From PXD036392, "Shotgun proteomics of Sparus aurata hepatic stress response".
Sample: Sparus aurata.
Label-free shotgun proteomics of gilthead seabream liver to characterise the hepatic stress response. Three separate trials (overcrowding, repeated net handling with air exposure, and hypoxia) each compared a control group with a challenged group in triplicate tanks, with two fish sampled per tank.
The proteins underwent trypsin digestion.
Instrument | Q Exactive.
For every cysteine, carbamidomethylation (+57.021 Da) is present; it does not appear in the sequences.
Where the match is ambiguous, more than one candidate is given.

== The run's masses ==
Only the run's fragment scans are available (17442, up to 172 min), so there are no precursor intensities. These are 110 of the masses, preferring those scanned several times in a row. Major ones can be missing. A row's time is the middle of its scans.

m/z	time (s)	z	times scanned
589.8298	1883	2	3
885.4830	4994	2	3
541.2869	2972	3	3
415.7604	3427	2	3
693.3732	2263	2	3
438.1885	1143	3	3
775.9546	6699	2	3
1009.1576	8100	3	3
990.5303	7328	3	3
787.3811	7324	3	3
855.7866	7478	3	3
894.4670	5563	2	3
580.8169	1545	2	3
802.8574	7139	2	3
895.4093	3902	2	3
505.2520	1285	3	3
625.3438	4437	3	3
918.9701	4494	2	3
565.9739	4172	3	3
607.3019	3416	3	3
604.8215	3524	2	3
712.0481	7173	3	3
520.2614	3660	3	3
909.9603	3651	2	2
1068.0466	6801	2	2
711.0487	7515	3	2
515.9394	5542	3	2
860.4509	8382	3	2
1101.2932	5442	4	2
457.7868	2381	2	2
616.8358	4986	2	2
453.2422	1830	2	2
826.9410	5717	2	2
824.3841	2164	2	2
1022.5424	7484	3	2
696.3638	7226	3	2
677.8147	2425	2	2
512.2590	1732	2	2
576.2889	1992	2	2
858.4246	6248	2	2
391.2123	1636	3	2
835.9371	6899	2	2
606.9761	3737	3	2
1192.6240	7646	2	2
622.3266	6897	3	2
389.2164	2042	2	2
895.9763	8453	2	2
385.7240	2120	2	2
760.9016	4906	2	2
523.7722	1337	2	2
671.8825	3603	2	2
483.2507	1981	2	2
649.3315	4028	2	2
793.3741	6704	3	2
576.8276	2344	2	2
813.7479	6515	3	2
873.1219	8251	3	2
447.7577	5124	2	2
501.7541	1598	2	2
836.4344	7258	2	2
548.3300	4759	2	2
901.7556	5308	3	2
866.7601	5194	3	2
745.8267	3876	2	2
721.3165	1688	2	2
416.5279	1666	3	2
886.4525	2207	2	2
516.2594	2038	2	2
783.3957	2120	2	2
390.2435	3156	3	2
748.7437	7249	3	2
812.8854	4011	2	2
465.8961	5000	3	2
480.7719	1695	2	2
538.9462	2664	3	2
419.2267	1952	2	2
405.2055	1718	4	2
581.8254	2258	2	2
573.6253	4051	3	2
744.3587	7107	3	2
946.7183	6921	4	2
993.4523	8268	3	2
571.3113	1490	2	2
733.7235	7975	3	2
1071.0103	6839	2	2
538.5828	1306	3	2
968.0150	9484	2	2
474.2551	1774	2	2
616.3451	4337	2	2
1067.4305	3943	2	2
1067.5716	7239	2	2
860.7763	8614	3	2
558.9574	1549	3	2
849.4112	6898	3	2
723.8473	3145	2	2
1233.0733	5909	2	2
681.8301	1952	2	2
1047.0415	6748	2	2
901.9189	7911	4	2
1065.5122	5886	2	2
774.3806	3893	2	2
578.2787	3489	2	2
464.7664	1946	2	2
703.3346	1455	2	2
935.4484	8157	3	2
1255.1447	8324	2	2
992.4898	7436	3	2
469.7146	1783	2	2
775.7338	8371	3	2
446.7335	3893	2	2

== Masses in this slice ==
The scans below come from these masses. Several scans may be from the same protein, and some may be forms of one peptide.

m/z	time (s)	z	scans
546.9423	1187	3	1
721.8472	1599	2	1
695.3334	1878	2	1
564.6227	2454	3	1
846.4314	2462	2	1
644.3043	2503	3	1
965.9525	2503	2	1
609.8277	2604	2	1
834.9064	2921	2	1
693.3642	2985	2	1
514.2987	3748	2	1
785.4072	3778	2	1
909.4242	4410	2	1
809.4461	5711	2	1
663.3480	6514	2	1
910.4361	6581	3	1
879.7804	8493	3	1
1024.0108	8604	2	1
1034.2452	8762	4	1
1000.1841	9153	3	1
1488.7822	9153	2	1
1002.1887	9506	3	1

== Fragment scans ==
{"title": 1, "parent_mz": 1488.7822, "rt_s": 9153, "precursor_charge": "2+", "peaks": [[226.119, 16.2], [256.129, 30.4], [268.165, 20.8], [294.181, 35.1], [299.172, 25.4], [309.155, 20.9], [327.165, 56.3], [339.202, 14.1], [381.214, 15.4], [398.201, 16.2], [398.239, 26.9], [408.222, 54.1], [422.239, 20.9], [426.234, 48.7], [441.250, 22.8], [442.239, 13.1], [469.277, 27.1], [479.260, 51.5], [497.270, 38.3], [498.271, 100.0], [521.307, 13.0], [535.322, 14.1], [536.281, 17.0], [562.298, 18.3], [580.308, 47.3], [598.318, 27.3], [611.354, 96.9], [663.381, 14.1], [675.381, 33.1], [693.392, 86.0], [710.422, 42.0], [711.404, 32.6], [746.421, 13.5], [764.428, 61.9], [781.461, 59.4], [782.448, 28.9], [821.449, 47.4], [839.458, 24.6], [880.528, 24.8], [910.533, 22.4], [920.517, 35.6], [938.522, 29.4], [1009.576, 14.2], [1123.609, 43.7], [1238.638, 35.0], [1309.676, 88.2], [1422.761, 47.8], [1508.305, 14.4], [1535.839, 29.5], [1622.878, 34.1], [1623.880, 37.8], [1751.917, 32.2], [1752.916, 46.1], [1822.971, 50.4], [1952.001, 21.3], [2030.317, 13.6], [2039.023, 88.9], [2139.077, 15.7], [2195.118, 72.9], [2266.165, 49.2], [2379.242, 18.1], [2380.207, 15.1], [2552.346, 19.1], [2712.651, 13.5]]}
Peaks accounted for: {"226.12": "int GPA", "256.13": "b3", "268.17": "int PAV", "294.18": "y2", "299.17": "a4", "309.16": "b4-H2O", "327.17": "b4", "339.20": "int PAVA", "398.24": "a5", "408.22": "b5-H2O", "426.23": "b5", "441.25": "y3", "469.28": "a6", "479.26": "b6-H2O", "497.27": "b6", "498.27": "y4", "580.31": "b7-H2O", "598.32": "b7", "611.35": "y5", "693.39": "b8-H2O", "710.42": "y6", "711.40": "b8", "764.43": "b9-H2O", "781.46": "y7", "782.45": "b9", "821.45": "b10-H2O", "839.46": "b10", "880.53": "y8", "910.53": "a11", "920.52": "b11-H2O", "938.52": "b11", "1009.58": "y9", "1123.61": "y10", "1238.64": "y11", "1309.68": "y12", "1422.76": "y13", "1535.84": "y14", "1622.88": "y15", "1623.88": "y15 13C", "1751.92": "y16", "1752.92": "y16 13C", "1822.97": "y17", "1952.00": "y18", "2039.02": "y19", "2195.12": "y21", "2266.17": "y22", "2379.24": "y23"}
Candidate: TGPAVATLAGVSEAESLIADNEVAVIGFFK
ID confidence: almost certain, 99%
Source protein: Protein disulfide-isomerase (P4HB, A0A671TLY7)

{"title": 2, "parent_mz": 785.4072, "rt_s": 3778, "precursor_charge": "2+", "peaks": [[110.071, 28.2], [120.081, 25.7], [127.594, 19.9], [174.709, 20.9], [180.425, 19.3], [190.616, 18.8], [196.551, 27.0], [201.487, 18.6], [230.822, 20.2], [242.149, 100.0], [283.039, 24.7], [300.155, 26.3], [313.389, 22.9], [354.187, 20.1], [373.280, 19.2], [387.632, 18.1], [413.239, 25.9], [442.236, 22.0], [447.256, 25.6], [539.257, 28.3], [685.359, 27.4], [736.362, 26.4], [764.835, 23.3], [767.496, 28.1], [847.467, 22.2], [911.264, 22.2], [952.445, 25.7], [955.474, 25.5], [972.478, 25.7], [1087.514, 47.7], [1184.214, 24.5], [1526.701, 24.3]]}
Peaks accounted for: {"110.07": "H immonium", "242.15": "b3", "447.26": "y4", "685.36": "y6", "972.48": "y8", "1087.51": "y9"}
Candidate: AGIIQDTWHTATQK
ID confidence: highly likely, 90%
Source protein: Ribosome binding protein 1a (RRBP1, A0A671YV38)

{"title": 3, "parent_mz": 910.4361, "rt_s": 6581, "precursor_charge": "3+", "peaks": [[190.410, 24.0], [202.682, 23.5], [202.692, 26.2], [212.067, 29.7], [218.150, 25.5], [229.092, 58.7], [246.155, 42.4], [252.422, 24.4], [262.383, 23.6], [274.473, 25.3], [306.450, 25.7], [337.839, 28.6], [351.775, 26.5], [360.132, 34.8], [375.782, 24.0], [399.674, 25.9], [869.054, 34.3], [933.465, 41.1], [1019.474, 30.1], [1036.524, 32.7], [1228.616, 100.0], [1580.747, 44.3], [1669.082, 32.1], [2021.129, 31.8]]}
Peaks accounted for: {"212.07": "b2-NH3", "229.09": "b2", "246.16": "y2", "360.13": "b3", "933.47": "y18++", "1228.62": "y11", "1580.75": "y15"}
Candidate: NNMTQAGFTIAGSAHPICPVMLGDAR
ID confidence: about even, 60%
Source protein: 2-amino-3-ketobutyrate coenzyme A ligase, mitochondrial (GCAT, A0A671YMF8), if the peptide is right

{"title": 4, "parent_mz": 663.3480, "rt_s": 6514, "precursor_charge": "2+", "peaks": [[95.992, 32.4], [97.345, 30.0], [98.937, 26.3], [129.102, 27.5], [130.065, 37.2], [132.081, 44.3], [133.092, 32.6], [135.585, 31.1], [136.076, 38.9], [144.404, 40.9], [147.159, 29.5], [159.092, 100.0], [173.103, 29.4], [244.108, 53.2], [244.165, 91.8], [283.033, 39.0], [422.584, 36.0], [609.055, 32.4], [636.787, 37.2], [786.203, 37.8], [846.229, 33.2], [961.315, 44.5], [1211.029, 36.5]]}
Peaks accounted for: {"129.10": "y1-H2O", "136.08": "Y immonium", "159.09": "W immonium", "244.11": "b2", "244.17": "y2"}
Candidate: WGLNTYLYAPK
ID confidence: about even, 60%
Source protein: protein O-GlcNAcase (ogal, A0A671TJV9), if the peptide is right

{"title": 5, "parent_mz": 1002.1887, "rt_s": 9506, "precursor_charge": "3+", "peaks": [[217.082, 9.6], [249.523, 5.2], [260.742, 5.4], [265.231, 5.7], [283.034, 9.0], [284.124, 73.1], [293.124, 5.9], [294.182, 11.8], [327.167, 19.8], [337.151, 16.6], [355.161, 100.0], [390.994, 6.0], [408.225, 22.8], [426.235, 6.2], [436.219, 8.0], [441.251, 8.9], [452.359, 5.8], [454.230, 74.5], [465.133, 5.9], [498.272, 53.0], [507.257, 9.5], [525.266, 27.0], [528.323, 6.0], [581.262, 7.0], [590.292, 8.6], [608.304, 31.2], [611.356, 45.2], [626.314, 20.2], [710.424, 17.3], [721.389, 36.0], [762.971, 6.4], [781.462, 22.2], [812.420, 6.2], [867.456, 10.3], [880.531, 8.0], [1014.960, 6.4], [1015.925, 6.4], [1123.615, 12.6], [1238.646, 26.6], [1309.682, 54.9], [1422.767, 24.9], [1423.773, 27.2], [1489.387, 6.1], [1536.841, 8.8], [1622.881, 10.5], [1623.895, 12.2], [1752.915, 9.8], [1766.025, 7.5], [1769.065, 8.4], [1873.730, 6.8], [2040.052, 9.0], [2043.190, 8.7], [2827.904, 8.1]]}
Relative to scan 1, this peptide measures about 27.99 Da heavier. Recurring here: scan 1's y6, y7, y8, y10, y11, y12, y13 and y15. Moved by the same mass: scan 1's b3 to 284.12, b4 to 355.16, b5 to 454.23, b6 to 525.27, b7 to 626.31.
Peaks accounted for: {"217.08": "int SE", "284.12": "b3", "294.18": "y2", "327.17": "a4", "337.15": "b4-H2O", "355.16": "b4", "426.24": "a5", "436.22": "b5-H2O", "441.25": "y3", "454.23": "b5", "498.27": "y4", "507.26": "b6-H2O", "525.27": "b6", "608.30": "b7-H2O", "611.36": "y5", "626.31": "b7", "710.42": "y6", "721.39": "b8-H2O", "781.46": "y7", "867.46": "b10", "880.53": "y8", "1123.62": "y10", "1238.65": "y11", "1309.68": "y12", "1422.77": "y13", "1423.77": "y13 13C", "1622.88": "y15", "1623.90": "y15 13C"}
Candidate: (fo)-TGPAVATLAGVSEAESLIADNEVAVIGFFK
ID confidence: highly likely, 90%
Source protein: Protein disulfide-isomerase (P4HB, A0A671TLY7)

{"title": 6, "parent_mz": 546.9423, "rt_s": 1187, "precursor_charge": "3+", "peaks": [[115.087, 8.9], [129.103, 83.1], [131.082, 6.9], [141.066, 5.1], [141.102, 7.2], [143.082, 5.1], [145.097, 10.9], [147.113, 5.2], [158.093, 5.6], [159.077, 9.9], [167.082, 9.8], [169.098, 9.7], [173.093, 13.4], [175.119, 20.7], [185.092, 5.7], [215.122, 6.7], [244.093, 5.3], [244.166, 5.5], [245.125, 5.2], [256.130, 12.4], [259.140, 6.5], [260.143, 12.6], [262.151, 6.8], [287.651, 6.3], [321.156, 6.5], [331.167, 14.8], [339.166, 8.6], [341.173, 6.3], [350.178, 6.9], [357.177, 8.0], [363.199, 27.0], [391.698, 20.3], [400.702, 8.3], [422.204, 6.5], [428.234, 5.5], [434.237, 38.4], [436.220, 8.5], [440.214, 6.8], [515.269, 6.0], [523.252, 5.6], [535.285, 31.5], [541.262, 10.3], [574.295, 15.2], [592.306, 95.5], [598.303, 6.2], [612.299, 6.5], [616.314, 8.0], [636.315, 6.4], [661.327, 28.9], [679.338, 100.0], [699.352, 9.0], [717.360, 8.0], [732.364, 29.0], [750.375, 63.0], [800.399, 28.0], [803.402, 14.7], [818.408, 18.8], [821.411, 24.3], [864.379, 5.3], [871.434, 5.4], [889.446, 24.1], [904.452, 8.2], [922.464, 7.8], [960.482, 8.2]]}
Peaks accounted for: {"115.09": "int AA-CO", "131.08": "int AS-CO", "141.07": "int AS-H2O", "141.10": "int PA-CO", "143.08": "int AA", "145.10": "int TA-CO", "158.09": "y1-NH3", "159.08": "int AS", "169.10": "int PA", "173.09": "int TA", "175.12": "y1", "245.13": "y2-NH3", "256.13": "int PAS", "259.14": "y5-H2O++", "260.14": "b2", "262.15": "y2", "287.65": "y6-H2O++", "331.17": "y7-H2O++", "350.18": "b7-H2O++", "357.18": "int PAST", "363.20": "y3", "400.70": "b8-H2O++", "428.23": "b4", "434.24": "y4", "436.22": "b9-H2O++", "515.27": "b5", "535.29": "y5", "541.26": "prec-NH3+++", "574.30": "y6-H2O", "592.31": "y6", "598.30": "b6-H2O", "616.31": "b6", "661.33": "y7-H2O", "679.34": "y7", "699.35": "b7-H2O", "717.36": "b7", "732.36": "y8-H2O", "750.38": "y8", "800.40": "b8-H2O", "803.40": "y9-H2O", "818.41": "b8", "821.41": "y9", "871.43": "b9-H2O", "889.45": "b9", "904.45": "y10-H2O", "922.46": "y10", "960.48": "b10"}
Candidate: KMPASTTTAASGTATSR
ID confidence: almost certain, 99%
Source protein: Eukaryotic translation initiation factor 3 subunit L (EIF3L, A0A671XI04)

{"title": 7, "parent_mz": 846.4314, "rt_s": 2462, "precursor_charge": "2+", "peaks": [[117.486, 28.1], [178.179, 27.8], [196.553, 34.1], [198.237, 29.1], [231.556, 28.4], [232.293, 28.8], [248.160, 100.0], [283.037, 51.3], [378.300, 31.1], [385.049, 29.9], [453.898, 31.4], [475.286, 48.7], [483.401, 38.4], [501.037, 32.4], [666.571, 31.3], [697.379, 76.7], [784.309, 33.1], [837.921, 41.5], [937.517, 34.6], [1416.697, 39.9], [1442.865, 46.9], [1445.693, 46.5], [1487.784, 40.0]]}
Peaks accounted for: {"248.16": "y2", "475.29": "y5", "697.38": "b6", "837.92": "prec-NH3++"}
Candidate: RGPCIIYNQDAGVTK
ID confidence: about even, 60%
Source protein: Ribosomal protein L4 (RPL4, A0A671VF19), if the peptide is right

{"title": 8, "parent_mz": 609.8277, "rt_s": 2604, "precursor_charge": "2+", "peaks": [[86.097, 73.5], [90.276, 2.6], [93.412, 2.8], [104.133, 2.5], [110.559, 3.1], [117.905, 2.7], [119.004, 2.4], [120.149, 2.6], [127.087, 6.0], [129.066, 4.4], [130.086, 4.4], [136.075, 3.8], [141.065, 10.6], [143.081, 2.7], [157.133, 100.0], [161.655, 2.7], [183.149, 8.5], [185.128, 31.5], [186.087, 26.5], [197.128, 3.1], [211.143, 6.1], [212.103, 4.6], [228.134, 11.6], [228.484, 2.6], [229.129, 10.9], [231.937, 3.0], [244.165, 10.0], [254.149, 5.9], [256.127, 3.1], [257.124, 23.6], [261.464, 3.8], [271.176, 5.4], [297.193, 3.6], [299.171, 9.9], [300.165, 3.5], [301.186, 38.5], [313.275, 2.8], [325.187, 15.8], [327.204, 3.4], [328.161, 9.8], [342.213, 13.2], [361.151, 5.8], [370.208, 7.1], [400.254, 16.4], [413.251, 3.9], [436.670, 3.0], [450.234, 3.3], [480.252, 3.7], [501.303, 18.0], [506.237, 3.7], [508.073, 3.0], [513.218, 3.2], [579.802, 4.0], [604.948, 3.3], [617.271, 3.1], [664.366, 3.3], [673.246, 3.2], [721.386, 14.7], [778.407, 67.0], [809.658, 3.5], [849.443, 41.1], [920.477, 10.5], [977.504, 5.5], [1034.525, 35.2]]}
Peaks accounted for: {"86.10": "L/I immonium", "129.07": "int GA", "130.09": "y1-NH3", "136.08": "Y immonium", "143.08": "int AA", "157.13": "a2", "185.13": "b2", "186.09": "int GGA", "228.13": "int LGG", "244.17": "y2", "254.15": "int VGP", "257.12": "int GGAA", "271.18": "a4", "299.17": "b4", "301.19": "y3", "342.21": "a5", "370.21": "b5", "400.25": "y4", "480.25": "b7-H2O", "501.30": "y5", "664.37": "y6", "721.39": "y7", "778.41": "y8", "849.44": "y9", "920.48": "y10", "977.50": "y11", "1034.53": "y12"}
Candidate: ALGGAAGGYTVGPK
ID confidence: almost certain, 99%
Source protein: 2-amino-3-ketobutyrate coenzyme A ligase, mitochondrial (GCAT, A0A671YMF8)

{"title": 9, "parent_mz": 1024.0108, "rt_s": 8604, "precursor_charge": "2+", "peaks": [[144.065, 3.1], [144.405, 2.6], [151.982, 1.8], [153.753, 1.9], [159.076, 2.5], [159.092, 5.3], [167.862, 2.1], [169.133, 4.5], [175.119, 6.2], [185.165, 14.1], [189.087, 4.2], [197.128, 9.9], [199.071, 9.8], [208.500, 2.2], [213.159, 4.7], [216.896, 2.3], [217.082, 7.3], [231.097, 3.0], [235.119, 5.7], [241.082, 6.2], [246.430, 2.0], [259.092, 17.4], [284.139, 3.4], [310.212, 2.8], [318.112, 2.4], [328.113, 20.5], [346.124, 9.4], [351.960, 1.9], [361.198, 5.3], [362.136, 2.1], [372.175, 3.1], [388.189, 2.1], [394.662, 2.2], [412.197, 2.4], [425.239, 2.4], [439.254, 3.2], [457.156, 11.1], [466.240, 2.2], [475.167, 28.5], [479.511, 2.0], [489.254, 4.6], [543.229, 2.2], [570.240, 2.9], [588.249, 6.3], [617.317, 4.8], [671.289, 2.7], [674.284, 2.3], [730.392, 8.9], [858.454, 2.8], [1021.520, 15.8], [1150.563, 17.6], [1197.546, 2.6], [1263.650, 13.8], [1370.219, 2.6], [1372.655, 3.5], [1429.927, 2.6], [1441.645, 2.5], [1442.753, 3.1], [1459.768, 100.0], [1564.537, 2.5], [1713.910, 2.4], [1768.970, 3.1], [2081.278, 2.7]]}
Peaks accounted for: {"159.09": "W immonium", "169.13": "int PV-CO", "175.12": "y1", "185.17": "int VL-CO", "189.09": "a2", "197.13": "int PV", "199.07": "b2-H2O", "213.16": "int VL", "217.08": "b2", "231.10": "int TE", "241.08": "int EE-H2O", "259.09": "int EE", "310.21": "int IPV", "328.11": "b3-H2O", "346.12": "b3", "361.20": "y2", "372.18": "int EEI", "439.25": "int EIPV", "457.16": "b4-H2O", "475.17": "b4", "489.25": "y3", "570.24": "b5-H2O", "588.25": "b5", "617.32": "y4", "730.39": "y5", "858.45": "y6", "1021.52": "y7", "1150.56": "y8", "1263.65": "y9", "1442.75": "y11-NH3", "1459.77": "y11"}
Candidate: DTEEIPVLEYQLQQWR
ID confidence: almost certain, 99%
Source protein: Acyl-coenzyme A oxidase (ACOX3, A0A671WKM5)

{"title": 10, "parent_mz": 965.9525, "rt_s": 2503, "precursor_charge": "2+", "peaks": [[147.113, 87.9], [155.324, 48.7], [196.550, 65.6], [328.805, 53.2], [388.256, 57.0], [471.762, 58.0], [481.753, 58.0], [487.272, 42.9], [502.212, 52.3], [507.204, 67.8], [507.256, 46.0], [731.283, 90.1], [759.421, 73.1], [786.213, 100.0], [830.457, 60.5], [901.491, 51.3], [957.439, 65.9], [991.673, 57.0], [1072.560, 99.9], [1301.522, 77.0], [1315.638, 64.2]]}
Peaks accounted for: {"147.11": "y1", "388.26": "y3", "502.21": "b4", "731.28": "b6", "759.42": "y6", "830.46": "y7", "901.49": "y8", "957.44": "prec-NH3++", "1072.56": "y10", "1301.52": "b12", "1315.64": "y12"}
Candidate: KEEDNDQGNAAELEQLK
ID confidence: almost certain, 99%
Source protein: Ribosome binding protein 1a (RRBP1, A0A671YV38)

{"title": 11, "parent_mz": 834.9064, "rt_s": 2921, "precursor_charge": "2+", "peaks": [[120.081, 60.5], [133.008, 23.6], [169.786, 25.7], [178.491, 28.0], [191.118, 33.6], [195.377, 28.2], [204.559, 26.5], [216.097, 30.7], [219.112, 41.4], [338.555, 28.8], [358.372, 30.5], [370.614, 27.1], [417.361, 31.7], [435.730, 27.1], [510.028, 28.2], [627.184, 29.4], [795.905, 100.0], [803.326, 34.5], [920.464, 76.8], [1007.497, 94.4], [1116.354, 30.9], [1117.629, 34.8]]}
Peaks accounted for: {"120.08": "F immonium", "191.12": "a2", "219.11": "b2", "920.46": "y9", "1007.50": "y10"}
Candidate: AFETNVSPSSVTTNSK
ID confidence: about even, 60%
Source protein: Zgc:171452 (A0A671YRD9), if the peptide is right

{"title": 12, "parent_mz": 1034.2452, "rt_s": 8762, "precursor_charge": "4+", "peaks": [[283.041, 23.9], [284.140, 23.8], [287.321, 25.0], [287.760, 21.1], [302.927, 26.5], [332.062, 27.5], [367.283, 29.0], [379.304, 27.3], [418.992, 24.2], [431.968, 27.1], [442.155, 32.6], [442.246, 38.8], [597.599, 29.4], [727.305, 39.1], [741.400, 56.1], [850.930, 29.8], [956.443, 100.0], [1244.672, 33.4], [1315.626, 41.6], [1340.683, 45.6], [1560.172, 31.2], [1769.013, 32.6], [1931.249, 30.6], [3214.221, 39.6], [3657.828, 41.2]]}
Peaks accounted for: {"442.16": "int DNDP", "741.40": "y6", "956.44": "b9", "1244.67": "y10"}
Candidate: LGDLRGDNDPNCTYEGDNNVLLQQTSNYLLSWLHAK
ID confidence: about even, 60%
Source protein: Acyl-coenzyme A oxidase (ACOX3, A0A671WKM5), if the peptide is right

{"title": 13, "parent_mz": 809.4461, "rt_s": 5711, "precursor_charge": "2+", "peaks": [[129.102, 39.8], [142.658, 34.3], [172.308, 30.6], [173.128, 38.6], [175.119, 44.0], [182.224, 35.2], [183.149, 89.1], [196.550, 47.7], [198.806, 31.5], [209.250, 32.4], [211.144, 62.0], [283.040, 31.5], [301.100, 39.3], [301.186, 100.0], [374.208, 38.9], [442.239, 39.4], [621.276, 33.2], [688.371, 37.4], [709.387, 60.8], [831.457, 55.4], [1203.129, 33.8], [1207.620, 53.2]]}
Peaks accounted for: {"129.10": "y1-H2O", "173.13": "a2", "301.19": "y3", "374.21": "int PLY", "688.37": "b6", "709.39": "y14++", "831.46": "y9", "1207.62": "y12"}
Candidate: SIPLYNVTGVSVSPGK
ID confidence: highly likely, 90%
Source protein: Unconventional myosin-Id (MYO1D, A0A671XFR3)

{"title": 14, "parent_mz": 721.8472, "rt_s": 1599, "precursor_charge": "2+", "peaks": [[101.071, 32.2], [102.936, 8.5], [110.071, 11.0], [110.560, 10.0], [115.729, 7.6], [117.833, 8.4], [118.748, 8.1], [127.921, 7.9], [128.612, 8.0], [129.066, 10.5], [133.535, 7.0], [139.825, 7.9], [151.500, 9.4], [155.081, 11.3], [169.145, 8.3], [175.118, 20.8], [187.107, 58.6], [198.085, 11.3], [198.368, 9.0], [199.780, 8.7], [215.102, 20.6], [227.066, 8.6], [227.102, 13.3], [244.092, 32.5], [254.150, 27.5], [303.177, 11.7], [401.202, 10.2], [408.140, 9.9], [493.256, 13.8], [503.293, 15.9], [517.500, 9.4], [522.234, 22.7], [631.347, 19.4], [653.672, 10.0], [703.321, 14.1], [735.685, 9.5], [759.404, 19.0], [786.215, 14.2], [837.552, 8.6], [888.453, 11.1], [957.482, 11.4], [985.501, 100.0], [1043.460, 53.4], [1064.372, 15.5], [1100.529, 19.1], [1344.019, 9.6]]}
Peaks accounted for: {"101.07": "Q immonium", "175.12": "y1", "187.11": "a2", "215.10": "b2", "303.18": "y2", "493.26": "y8++", "503.29": "y4", "631.35": "y5", "759.40": "y6", "888.45": "y7", "985.50": "y8", "1100.53": "y9"}
Candidate: DVQDPEQQTVQR
ID confidence: almost certain, 99%
Source protein: Endoplasmic reticulum lectin (os9, A0A671TF49)

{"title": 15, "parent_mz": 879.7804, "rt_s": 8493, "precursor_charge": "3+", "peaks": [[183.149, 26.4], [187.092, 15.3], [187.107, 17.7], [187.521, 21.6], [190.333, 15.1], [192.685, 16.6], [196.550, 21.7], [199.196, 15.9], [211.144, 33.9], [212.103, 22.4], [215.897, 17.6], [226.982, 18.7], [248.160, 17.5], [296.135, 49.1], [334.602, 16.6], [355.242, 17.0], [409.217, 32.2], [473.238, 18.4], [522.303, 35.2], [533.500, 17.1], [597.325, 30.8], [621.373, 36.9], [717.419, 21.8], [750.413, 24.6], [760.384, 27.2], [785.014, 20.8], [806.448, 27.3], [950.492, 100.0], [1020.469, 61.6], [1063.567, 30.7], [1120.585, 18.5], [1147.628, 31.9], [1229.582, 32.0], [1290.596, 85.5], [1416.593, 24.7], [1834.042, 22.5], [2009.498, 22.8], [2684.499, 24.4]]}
Peaks accounted for: {"187.11": "int SV", "248.16": "y2", "296.14": "b3", "409.22": "b4", "522.30": "b5", "597.33": "y5", "621.37": "b6", "750.41": "b7", "760.38": "y6", "950.49": "b9", "1020.47": "y8", "1063.57": "b10", "1120.59": "b11", "1290.60": "y11"}
Candidate: SAHIIVEEALGQVGNVMEYSVYTK
ID confidence: almost certain, 99%
Source protein: Phospholipase A and acyltransferase 4-like (LOC115569081, A0A671WSW4)

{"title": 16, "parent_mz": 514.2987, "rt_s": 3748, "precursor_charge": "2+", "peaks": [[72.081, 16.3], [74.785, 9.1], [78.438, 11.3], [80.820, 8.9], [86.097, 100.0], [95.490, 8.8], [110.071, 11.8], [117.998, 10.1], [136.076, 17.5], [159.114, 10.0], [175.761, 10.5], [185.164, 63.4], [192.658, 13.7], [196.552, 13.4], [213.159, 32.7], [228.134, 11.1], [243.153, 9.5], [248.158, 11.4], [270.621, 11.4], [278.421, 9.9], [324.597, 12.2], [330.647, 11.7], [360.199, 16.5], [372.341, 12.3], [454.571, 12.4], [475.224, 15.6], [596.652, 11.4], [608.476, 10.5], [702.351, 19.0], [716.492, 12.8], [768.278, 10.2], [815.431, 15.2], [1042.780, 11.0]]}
Peaks accounted for: {"72.08": "V immonium", "86.10": "L/I immonium", "185.16": "a2", "213.16": "b2", "228.13": "int LN", "360.20": "y3", "475.22": "y4", "702.35": "y6", "815.43": "y7"}
Candidate: LVLNIDNAR
ID confidence: almost certain, 99%
Source protein: Keratin 18a, tandem duplicate 1 (LOC115585319, A0A671U6B7) (or a close relative)

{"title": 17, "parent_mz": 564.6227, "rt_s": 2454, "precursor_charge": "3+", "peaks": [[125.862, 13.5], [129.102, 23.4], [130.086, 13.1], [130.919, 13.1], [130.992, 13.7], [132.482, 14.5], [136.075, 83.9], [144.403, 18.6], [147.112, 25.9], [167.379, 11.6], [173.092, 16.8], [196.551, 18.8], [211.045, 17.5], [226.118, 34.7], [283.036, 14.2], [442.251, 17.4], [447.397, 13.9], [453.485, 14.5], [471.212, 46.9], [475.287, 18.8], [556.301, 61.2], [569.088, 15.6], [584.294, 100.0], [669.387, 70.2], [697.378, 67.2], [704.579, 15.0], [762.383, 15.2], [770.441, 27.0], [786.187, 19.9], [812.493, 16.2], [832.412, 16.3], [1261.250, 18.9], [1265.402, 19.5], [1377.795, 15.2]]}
Peaks accounted for: {"129.10": "y1-H2O", "130.09": "y1-NH3", "136.08": "Y immonium", "147.11": "y1", "471.21": "b4", "475.29": "y5", "556.30": "a5", "584.29": "b5", "669.39": "a6", "697.38": "b6", "832.41": "y8"}
Candidate: RGPCIIYNQDAGVTK
ID confidence: highly likely, 90%
Source protein: Ribosomal protein L4 (RPL4, A0A671VF19)

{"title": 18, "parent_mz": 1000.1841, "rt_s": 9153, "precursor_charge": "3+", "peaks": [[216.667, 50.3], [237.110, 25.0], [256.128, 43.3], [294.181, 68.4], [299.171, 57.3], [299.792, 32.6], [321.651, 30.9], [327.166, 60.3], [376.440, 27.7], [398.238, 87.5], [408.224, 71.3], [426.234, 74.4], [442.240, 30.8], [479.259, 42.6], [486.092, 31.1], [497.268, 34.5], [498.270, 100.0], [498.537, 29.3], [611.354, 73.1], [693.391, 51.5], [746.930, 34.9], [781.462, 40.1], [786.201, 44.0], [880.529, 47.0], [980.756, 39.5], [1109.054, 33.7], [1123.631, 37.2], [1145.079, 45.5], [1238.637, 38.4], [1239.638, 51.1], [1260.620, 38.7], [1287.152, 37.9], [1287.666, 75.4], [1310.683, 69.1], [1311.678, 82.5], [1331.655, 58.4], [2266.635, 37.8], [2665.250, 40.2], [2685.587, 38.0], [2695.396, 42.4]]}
Peaks accounted for: {"256.13": "b3", "294.18": "y2", "299.17": "a4", "327.17": "b4", "398.24": "a5", "408.22": "b5-H2O", "426.23": "b5", "479.26": "b6-H2O", "497.27": "b6", "498.27": "y4", "611.35": "y5", "693.39": "b8-H2O", "781.46": "y7", "880.53": "y8", "1109.05": "y21++", "1260.62": "y11", "1287.15": "y25++", "1331.66": "y12"}
Candidate: TGPAVATLAGVSEAESLIADNEVAVIGFFK plus a sodium ion in place of a proton (+21.982 Da), site not determined
ID confidence: about even, 40%
Source protein: Protein disulfide-isomerase (P4HB, A0A671TLY7), if the peptide is right

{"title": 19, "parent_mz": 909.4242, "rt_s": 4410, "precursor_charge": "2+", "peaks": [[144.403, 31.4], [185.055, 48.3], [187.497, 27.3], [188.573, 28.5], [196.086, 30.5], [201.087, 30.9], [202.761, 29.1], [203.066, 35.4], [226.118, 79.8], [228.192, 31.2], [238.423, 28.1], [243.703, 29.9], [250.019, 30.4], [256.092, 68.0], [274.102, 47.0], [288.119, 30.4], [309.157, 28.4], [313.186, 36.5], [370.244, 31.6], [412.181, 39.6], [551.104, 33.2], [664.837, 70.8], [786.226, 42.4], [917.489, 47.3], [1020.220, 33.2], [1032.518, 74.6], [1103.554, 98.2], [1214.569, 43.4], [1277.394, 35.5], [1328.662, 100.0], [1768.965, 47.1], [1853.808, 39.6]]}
Peaks accounted for: {"185.06": "b2-H2O", "201.09": "int AE", "203.07": "b2", "226.12": "int PQ", "256.09": "b3-H2O", "274.10": "b3", "288.12": "int SAE", "313.19": "int LAQ", "370.24": "y3-H2O", "412.18": "int PQAD", "664.84": "y12++", "917.49": "y8", "1032.52": "y9", "1103.55": "y10", "1328.66": "y12"}
Candidate: DSAESPQADTEDLAQLK
ID confidence: highly likely, 90%
Source protein: Ribosome binding protein 1a (RRBP1, A0A671YV38)

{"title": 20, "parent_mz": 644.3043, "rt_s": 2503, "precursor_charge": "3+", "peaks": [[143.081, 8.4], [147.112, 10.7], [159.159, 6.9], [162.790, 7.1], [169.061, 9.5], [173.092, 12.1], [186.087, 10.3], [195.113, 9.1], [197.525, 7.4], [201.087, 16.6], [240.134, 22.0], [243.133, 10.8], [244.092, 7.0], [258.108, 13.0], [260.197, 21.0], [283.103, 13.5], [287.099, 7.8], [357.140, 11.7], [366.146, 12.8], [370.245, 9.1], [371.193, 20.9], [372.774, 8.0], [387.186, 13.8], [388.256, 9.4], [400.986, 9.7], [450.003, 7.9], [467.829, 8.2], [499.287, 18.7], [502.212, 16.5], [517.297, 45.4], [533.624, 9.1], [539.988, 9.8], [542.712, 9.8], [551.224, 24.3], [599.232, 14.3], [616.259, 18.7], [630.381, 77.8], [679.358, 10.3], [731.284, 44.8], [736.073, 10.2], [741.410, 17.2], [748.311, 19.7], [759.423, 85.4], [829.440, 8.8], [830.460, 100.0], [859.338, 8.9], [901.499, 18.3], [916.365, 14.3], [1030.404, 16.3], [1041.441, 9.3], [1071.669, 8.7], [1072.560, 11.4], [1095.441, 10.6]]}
Same neutral mass as scan 10, at another charge and at about the same time. Shared peaks include that scan's b4, b6, y1, y3, y6, y7, y8 and y10.
Peaks accounted for: {"143.08": "int AA", "147.11": "y1", "173.09": "int AE-CO", "186.09": "int QG", "201.09": "int AE", "240.13": "b2-H2O", "243.13": "int EL", "244.09": "int DQ", "258.11": "int EQ", "260.20": "y2", "357.14": "b6-H2O++", "366.15": "b6++", "370.25": "y3-H2O", "371.19": "int LEQ", "387.19": "b3", "388.26": "y3", "499.29": "y4-H2O", "502.21": "b4", "517.30": "y4", "542.71": "b10-NH3++", "551.22": "b10++", "599.23": "b5-NH3", "616.26": "b5", "630.38": "y5", "731.28": "b6", "741.41": "y6-H2O", "759.42": "y6", "830.46": "y7", "859.34": "b7", "901.50": "y8", "916.37": "b8", "1030.40": "b9", "1072.56": "y10"}
Candidate: KEEDNDQGNAAELEQLK
ID confidence: almost certain, 99%
Source protein: Ribosome binding protein 1a (RRBP1, A0A671YV38)

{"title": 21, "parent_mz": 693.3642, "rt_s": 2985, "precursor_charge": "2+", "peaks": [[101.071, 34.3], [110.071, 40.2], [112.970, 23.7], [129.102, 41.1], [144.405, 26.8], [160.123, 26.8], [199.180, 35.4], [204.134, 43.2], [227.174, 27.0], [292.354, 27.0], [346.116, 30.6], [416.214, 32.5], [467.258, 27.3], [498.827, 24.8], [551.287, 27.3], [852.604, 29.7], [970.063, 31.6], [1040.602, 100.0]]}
Peaks accounted for: {"110.07": "H immonium", "129.10": "y1-H2O", "204.13": "y2"}
Candidate: KTWGKEHTVDGK
ID confidence: about even, 60%
Source protein: Hexosyltransferase (b3gnt7l, A0A671TZD8), if the peptide is right

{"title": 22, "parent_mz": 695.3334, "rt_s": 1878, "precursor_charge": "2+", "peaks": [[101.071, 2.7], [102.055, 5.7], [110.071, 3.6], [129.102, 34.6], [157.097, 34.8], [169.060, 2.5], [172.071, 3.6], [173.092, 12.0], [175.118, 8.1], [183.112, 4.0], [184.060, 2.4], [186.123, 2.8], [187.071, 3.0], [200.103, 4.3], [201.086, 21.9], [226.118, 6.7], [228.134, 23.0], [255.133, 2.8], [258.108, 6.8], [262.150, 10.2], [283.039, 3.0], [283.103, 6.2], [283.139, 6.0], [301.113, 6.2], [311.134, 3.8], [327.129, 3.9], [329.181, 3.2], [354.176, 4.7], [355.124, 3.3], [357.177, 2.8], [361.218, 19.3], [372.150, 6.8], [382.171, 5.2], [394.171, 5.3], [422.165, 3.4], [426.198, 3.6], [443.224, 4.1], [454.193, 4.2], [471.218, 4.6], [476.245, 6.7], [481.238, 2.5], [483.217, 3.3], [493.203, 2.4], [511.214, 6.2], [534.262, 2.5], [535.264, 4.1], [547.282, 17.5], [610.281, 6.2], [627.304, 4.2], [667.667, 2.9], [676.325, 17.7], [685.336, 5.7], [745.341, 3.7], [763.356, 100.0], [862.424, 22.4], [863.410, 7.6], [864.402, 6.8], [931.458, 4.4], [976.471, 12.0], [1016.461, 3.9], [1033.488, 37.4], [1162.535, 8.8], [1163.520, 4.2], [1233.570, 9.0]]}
Peaks accounted for: {"102.06": "E immonium", "129.10": "a2", "157.10": "b2", "169.06": "int EG-H2O", "172.07": "int GN", "173.09": "int AE-CO", "175.12": "y1", "187.07": "int EG", "201.09": "int AE", "228.13": "b3", "258.11": "int AEG", "262.15": "y2", "283.10": "int EGN-H2O", "301.11": "int EGN", "329.18": "a4", "357.18": "b4", "361.22": "y3", "372.15": "int AEGN", "476.25": "y4", "511.21": "b6-NH3", "547.28": "y5", "610.28": "b7-NH3", "627.30": "b7", "676.33": "y6", "745.34": "y7-H2O", "763.36": "y7", "862.42": "y8", "976.47": "y9", "1016.46": "y10-NH3", "1033.49": "y10", "1162.54": "y11", "1233.57": "y12"}
Candidate: GVAEGNVSEADVSR
ID confidence: almost certain, 99%
Source protein: Ubiquinol-cytochrome c reductase core protein 2a (LOC115576375, A0A671XZB4)

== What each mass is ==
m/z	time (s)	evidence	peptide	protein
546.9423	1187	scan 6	KMPASTTTAASGTATSR	EIF3L
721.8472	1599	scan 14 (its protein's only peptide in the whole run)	DVQDPEQQTVQR	os9 (rests on one peptide)
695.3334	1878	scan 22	GVAEGNVSEADVSR	Ubiquinol-cytochrome c reductase core protein 2a (A0A671XZB4)
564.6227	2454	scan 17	RGPCIIYNQDAGVTK	RPL4
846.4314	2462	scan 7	RGPCIIYNQDAGVTK (uncertain)	RPL4, if the peptide is right
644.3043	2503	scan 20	KEEDNDQGNAAELEQLK	RRBP1
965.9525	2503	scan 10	KEEDNDQGNAAELEQLK	RRBP1
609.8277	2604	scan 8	ALGGAAGGYTVGPK	GCAT
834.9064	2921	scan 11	AFETNVSPSSVTTNSK (uncertain)	Zgc:171452 (A0A671YRD9), if the peptide is right
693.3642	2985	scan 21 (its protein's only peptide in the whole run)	KTWGKEHTVDGK (uncertain)	b3gnt7l, if the peptide is right (rests on one peptide)
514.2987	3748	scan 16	LVLNIDNAR	Keratin 18a, tandem duplicate 1 (A0A671U6B7) (or a close relative)
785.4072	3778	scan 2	AGIIQDTWHTATQK	RRBP1
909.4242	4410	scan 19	DSAESPQADTEDLAQLK	RRBP1
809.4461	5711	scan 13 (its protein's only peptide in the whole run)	SIPLYNVTGVSVSPGK	MYO1D (rests on one peptide)
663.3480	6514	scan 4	WGLNTYLYAPK (uncertain)	ogal, if the peptide is right
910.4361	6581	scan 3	NNMTQAGFTIAGSAHPICPVMLGDAR (uncertain)	GCAT, if the peptide is right
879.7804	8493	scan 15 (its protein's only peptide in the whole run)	SAHIIVEEALGQVGNVMEYSVYTK	Phospholipase A and acyltransferase 4-like (A0A671WSW4) (rests on one peptide)
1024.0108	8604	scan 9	DTEEIPVLEYQLQQWR	ACOX3
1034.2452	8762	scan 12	LGDLRGDNDPNCTYEGDNNVLLQQTSNYLLSWLHAK (uncertain)	ACOX3, if the peptide is right
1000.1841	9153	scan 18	TGPAVATLAGVSEAESLIADNEVAVIGFFK, carrying a sodium ion in place of a proton (+21.982 Da) at an undetermined site (only a guess)	P4HB, if the peptide is right
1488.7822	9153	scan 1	TGPAVATLAGVSEAESLIADNEVAVIGFFK	P4HB
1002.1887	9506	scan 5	(fo)-TGPAVATLAGVSEAESLIADNEVAVIGFFK	P4HB

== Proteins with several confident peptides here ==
- Scans 2, 10, 19 and 20: 3 peptides of Ribosome binding protein 1a (RRBP1, A0A671YV38). These scans cover residues 343-356, 629-645 and 1016-1032 of its 1092 residues.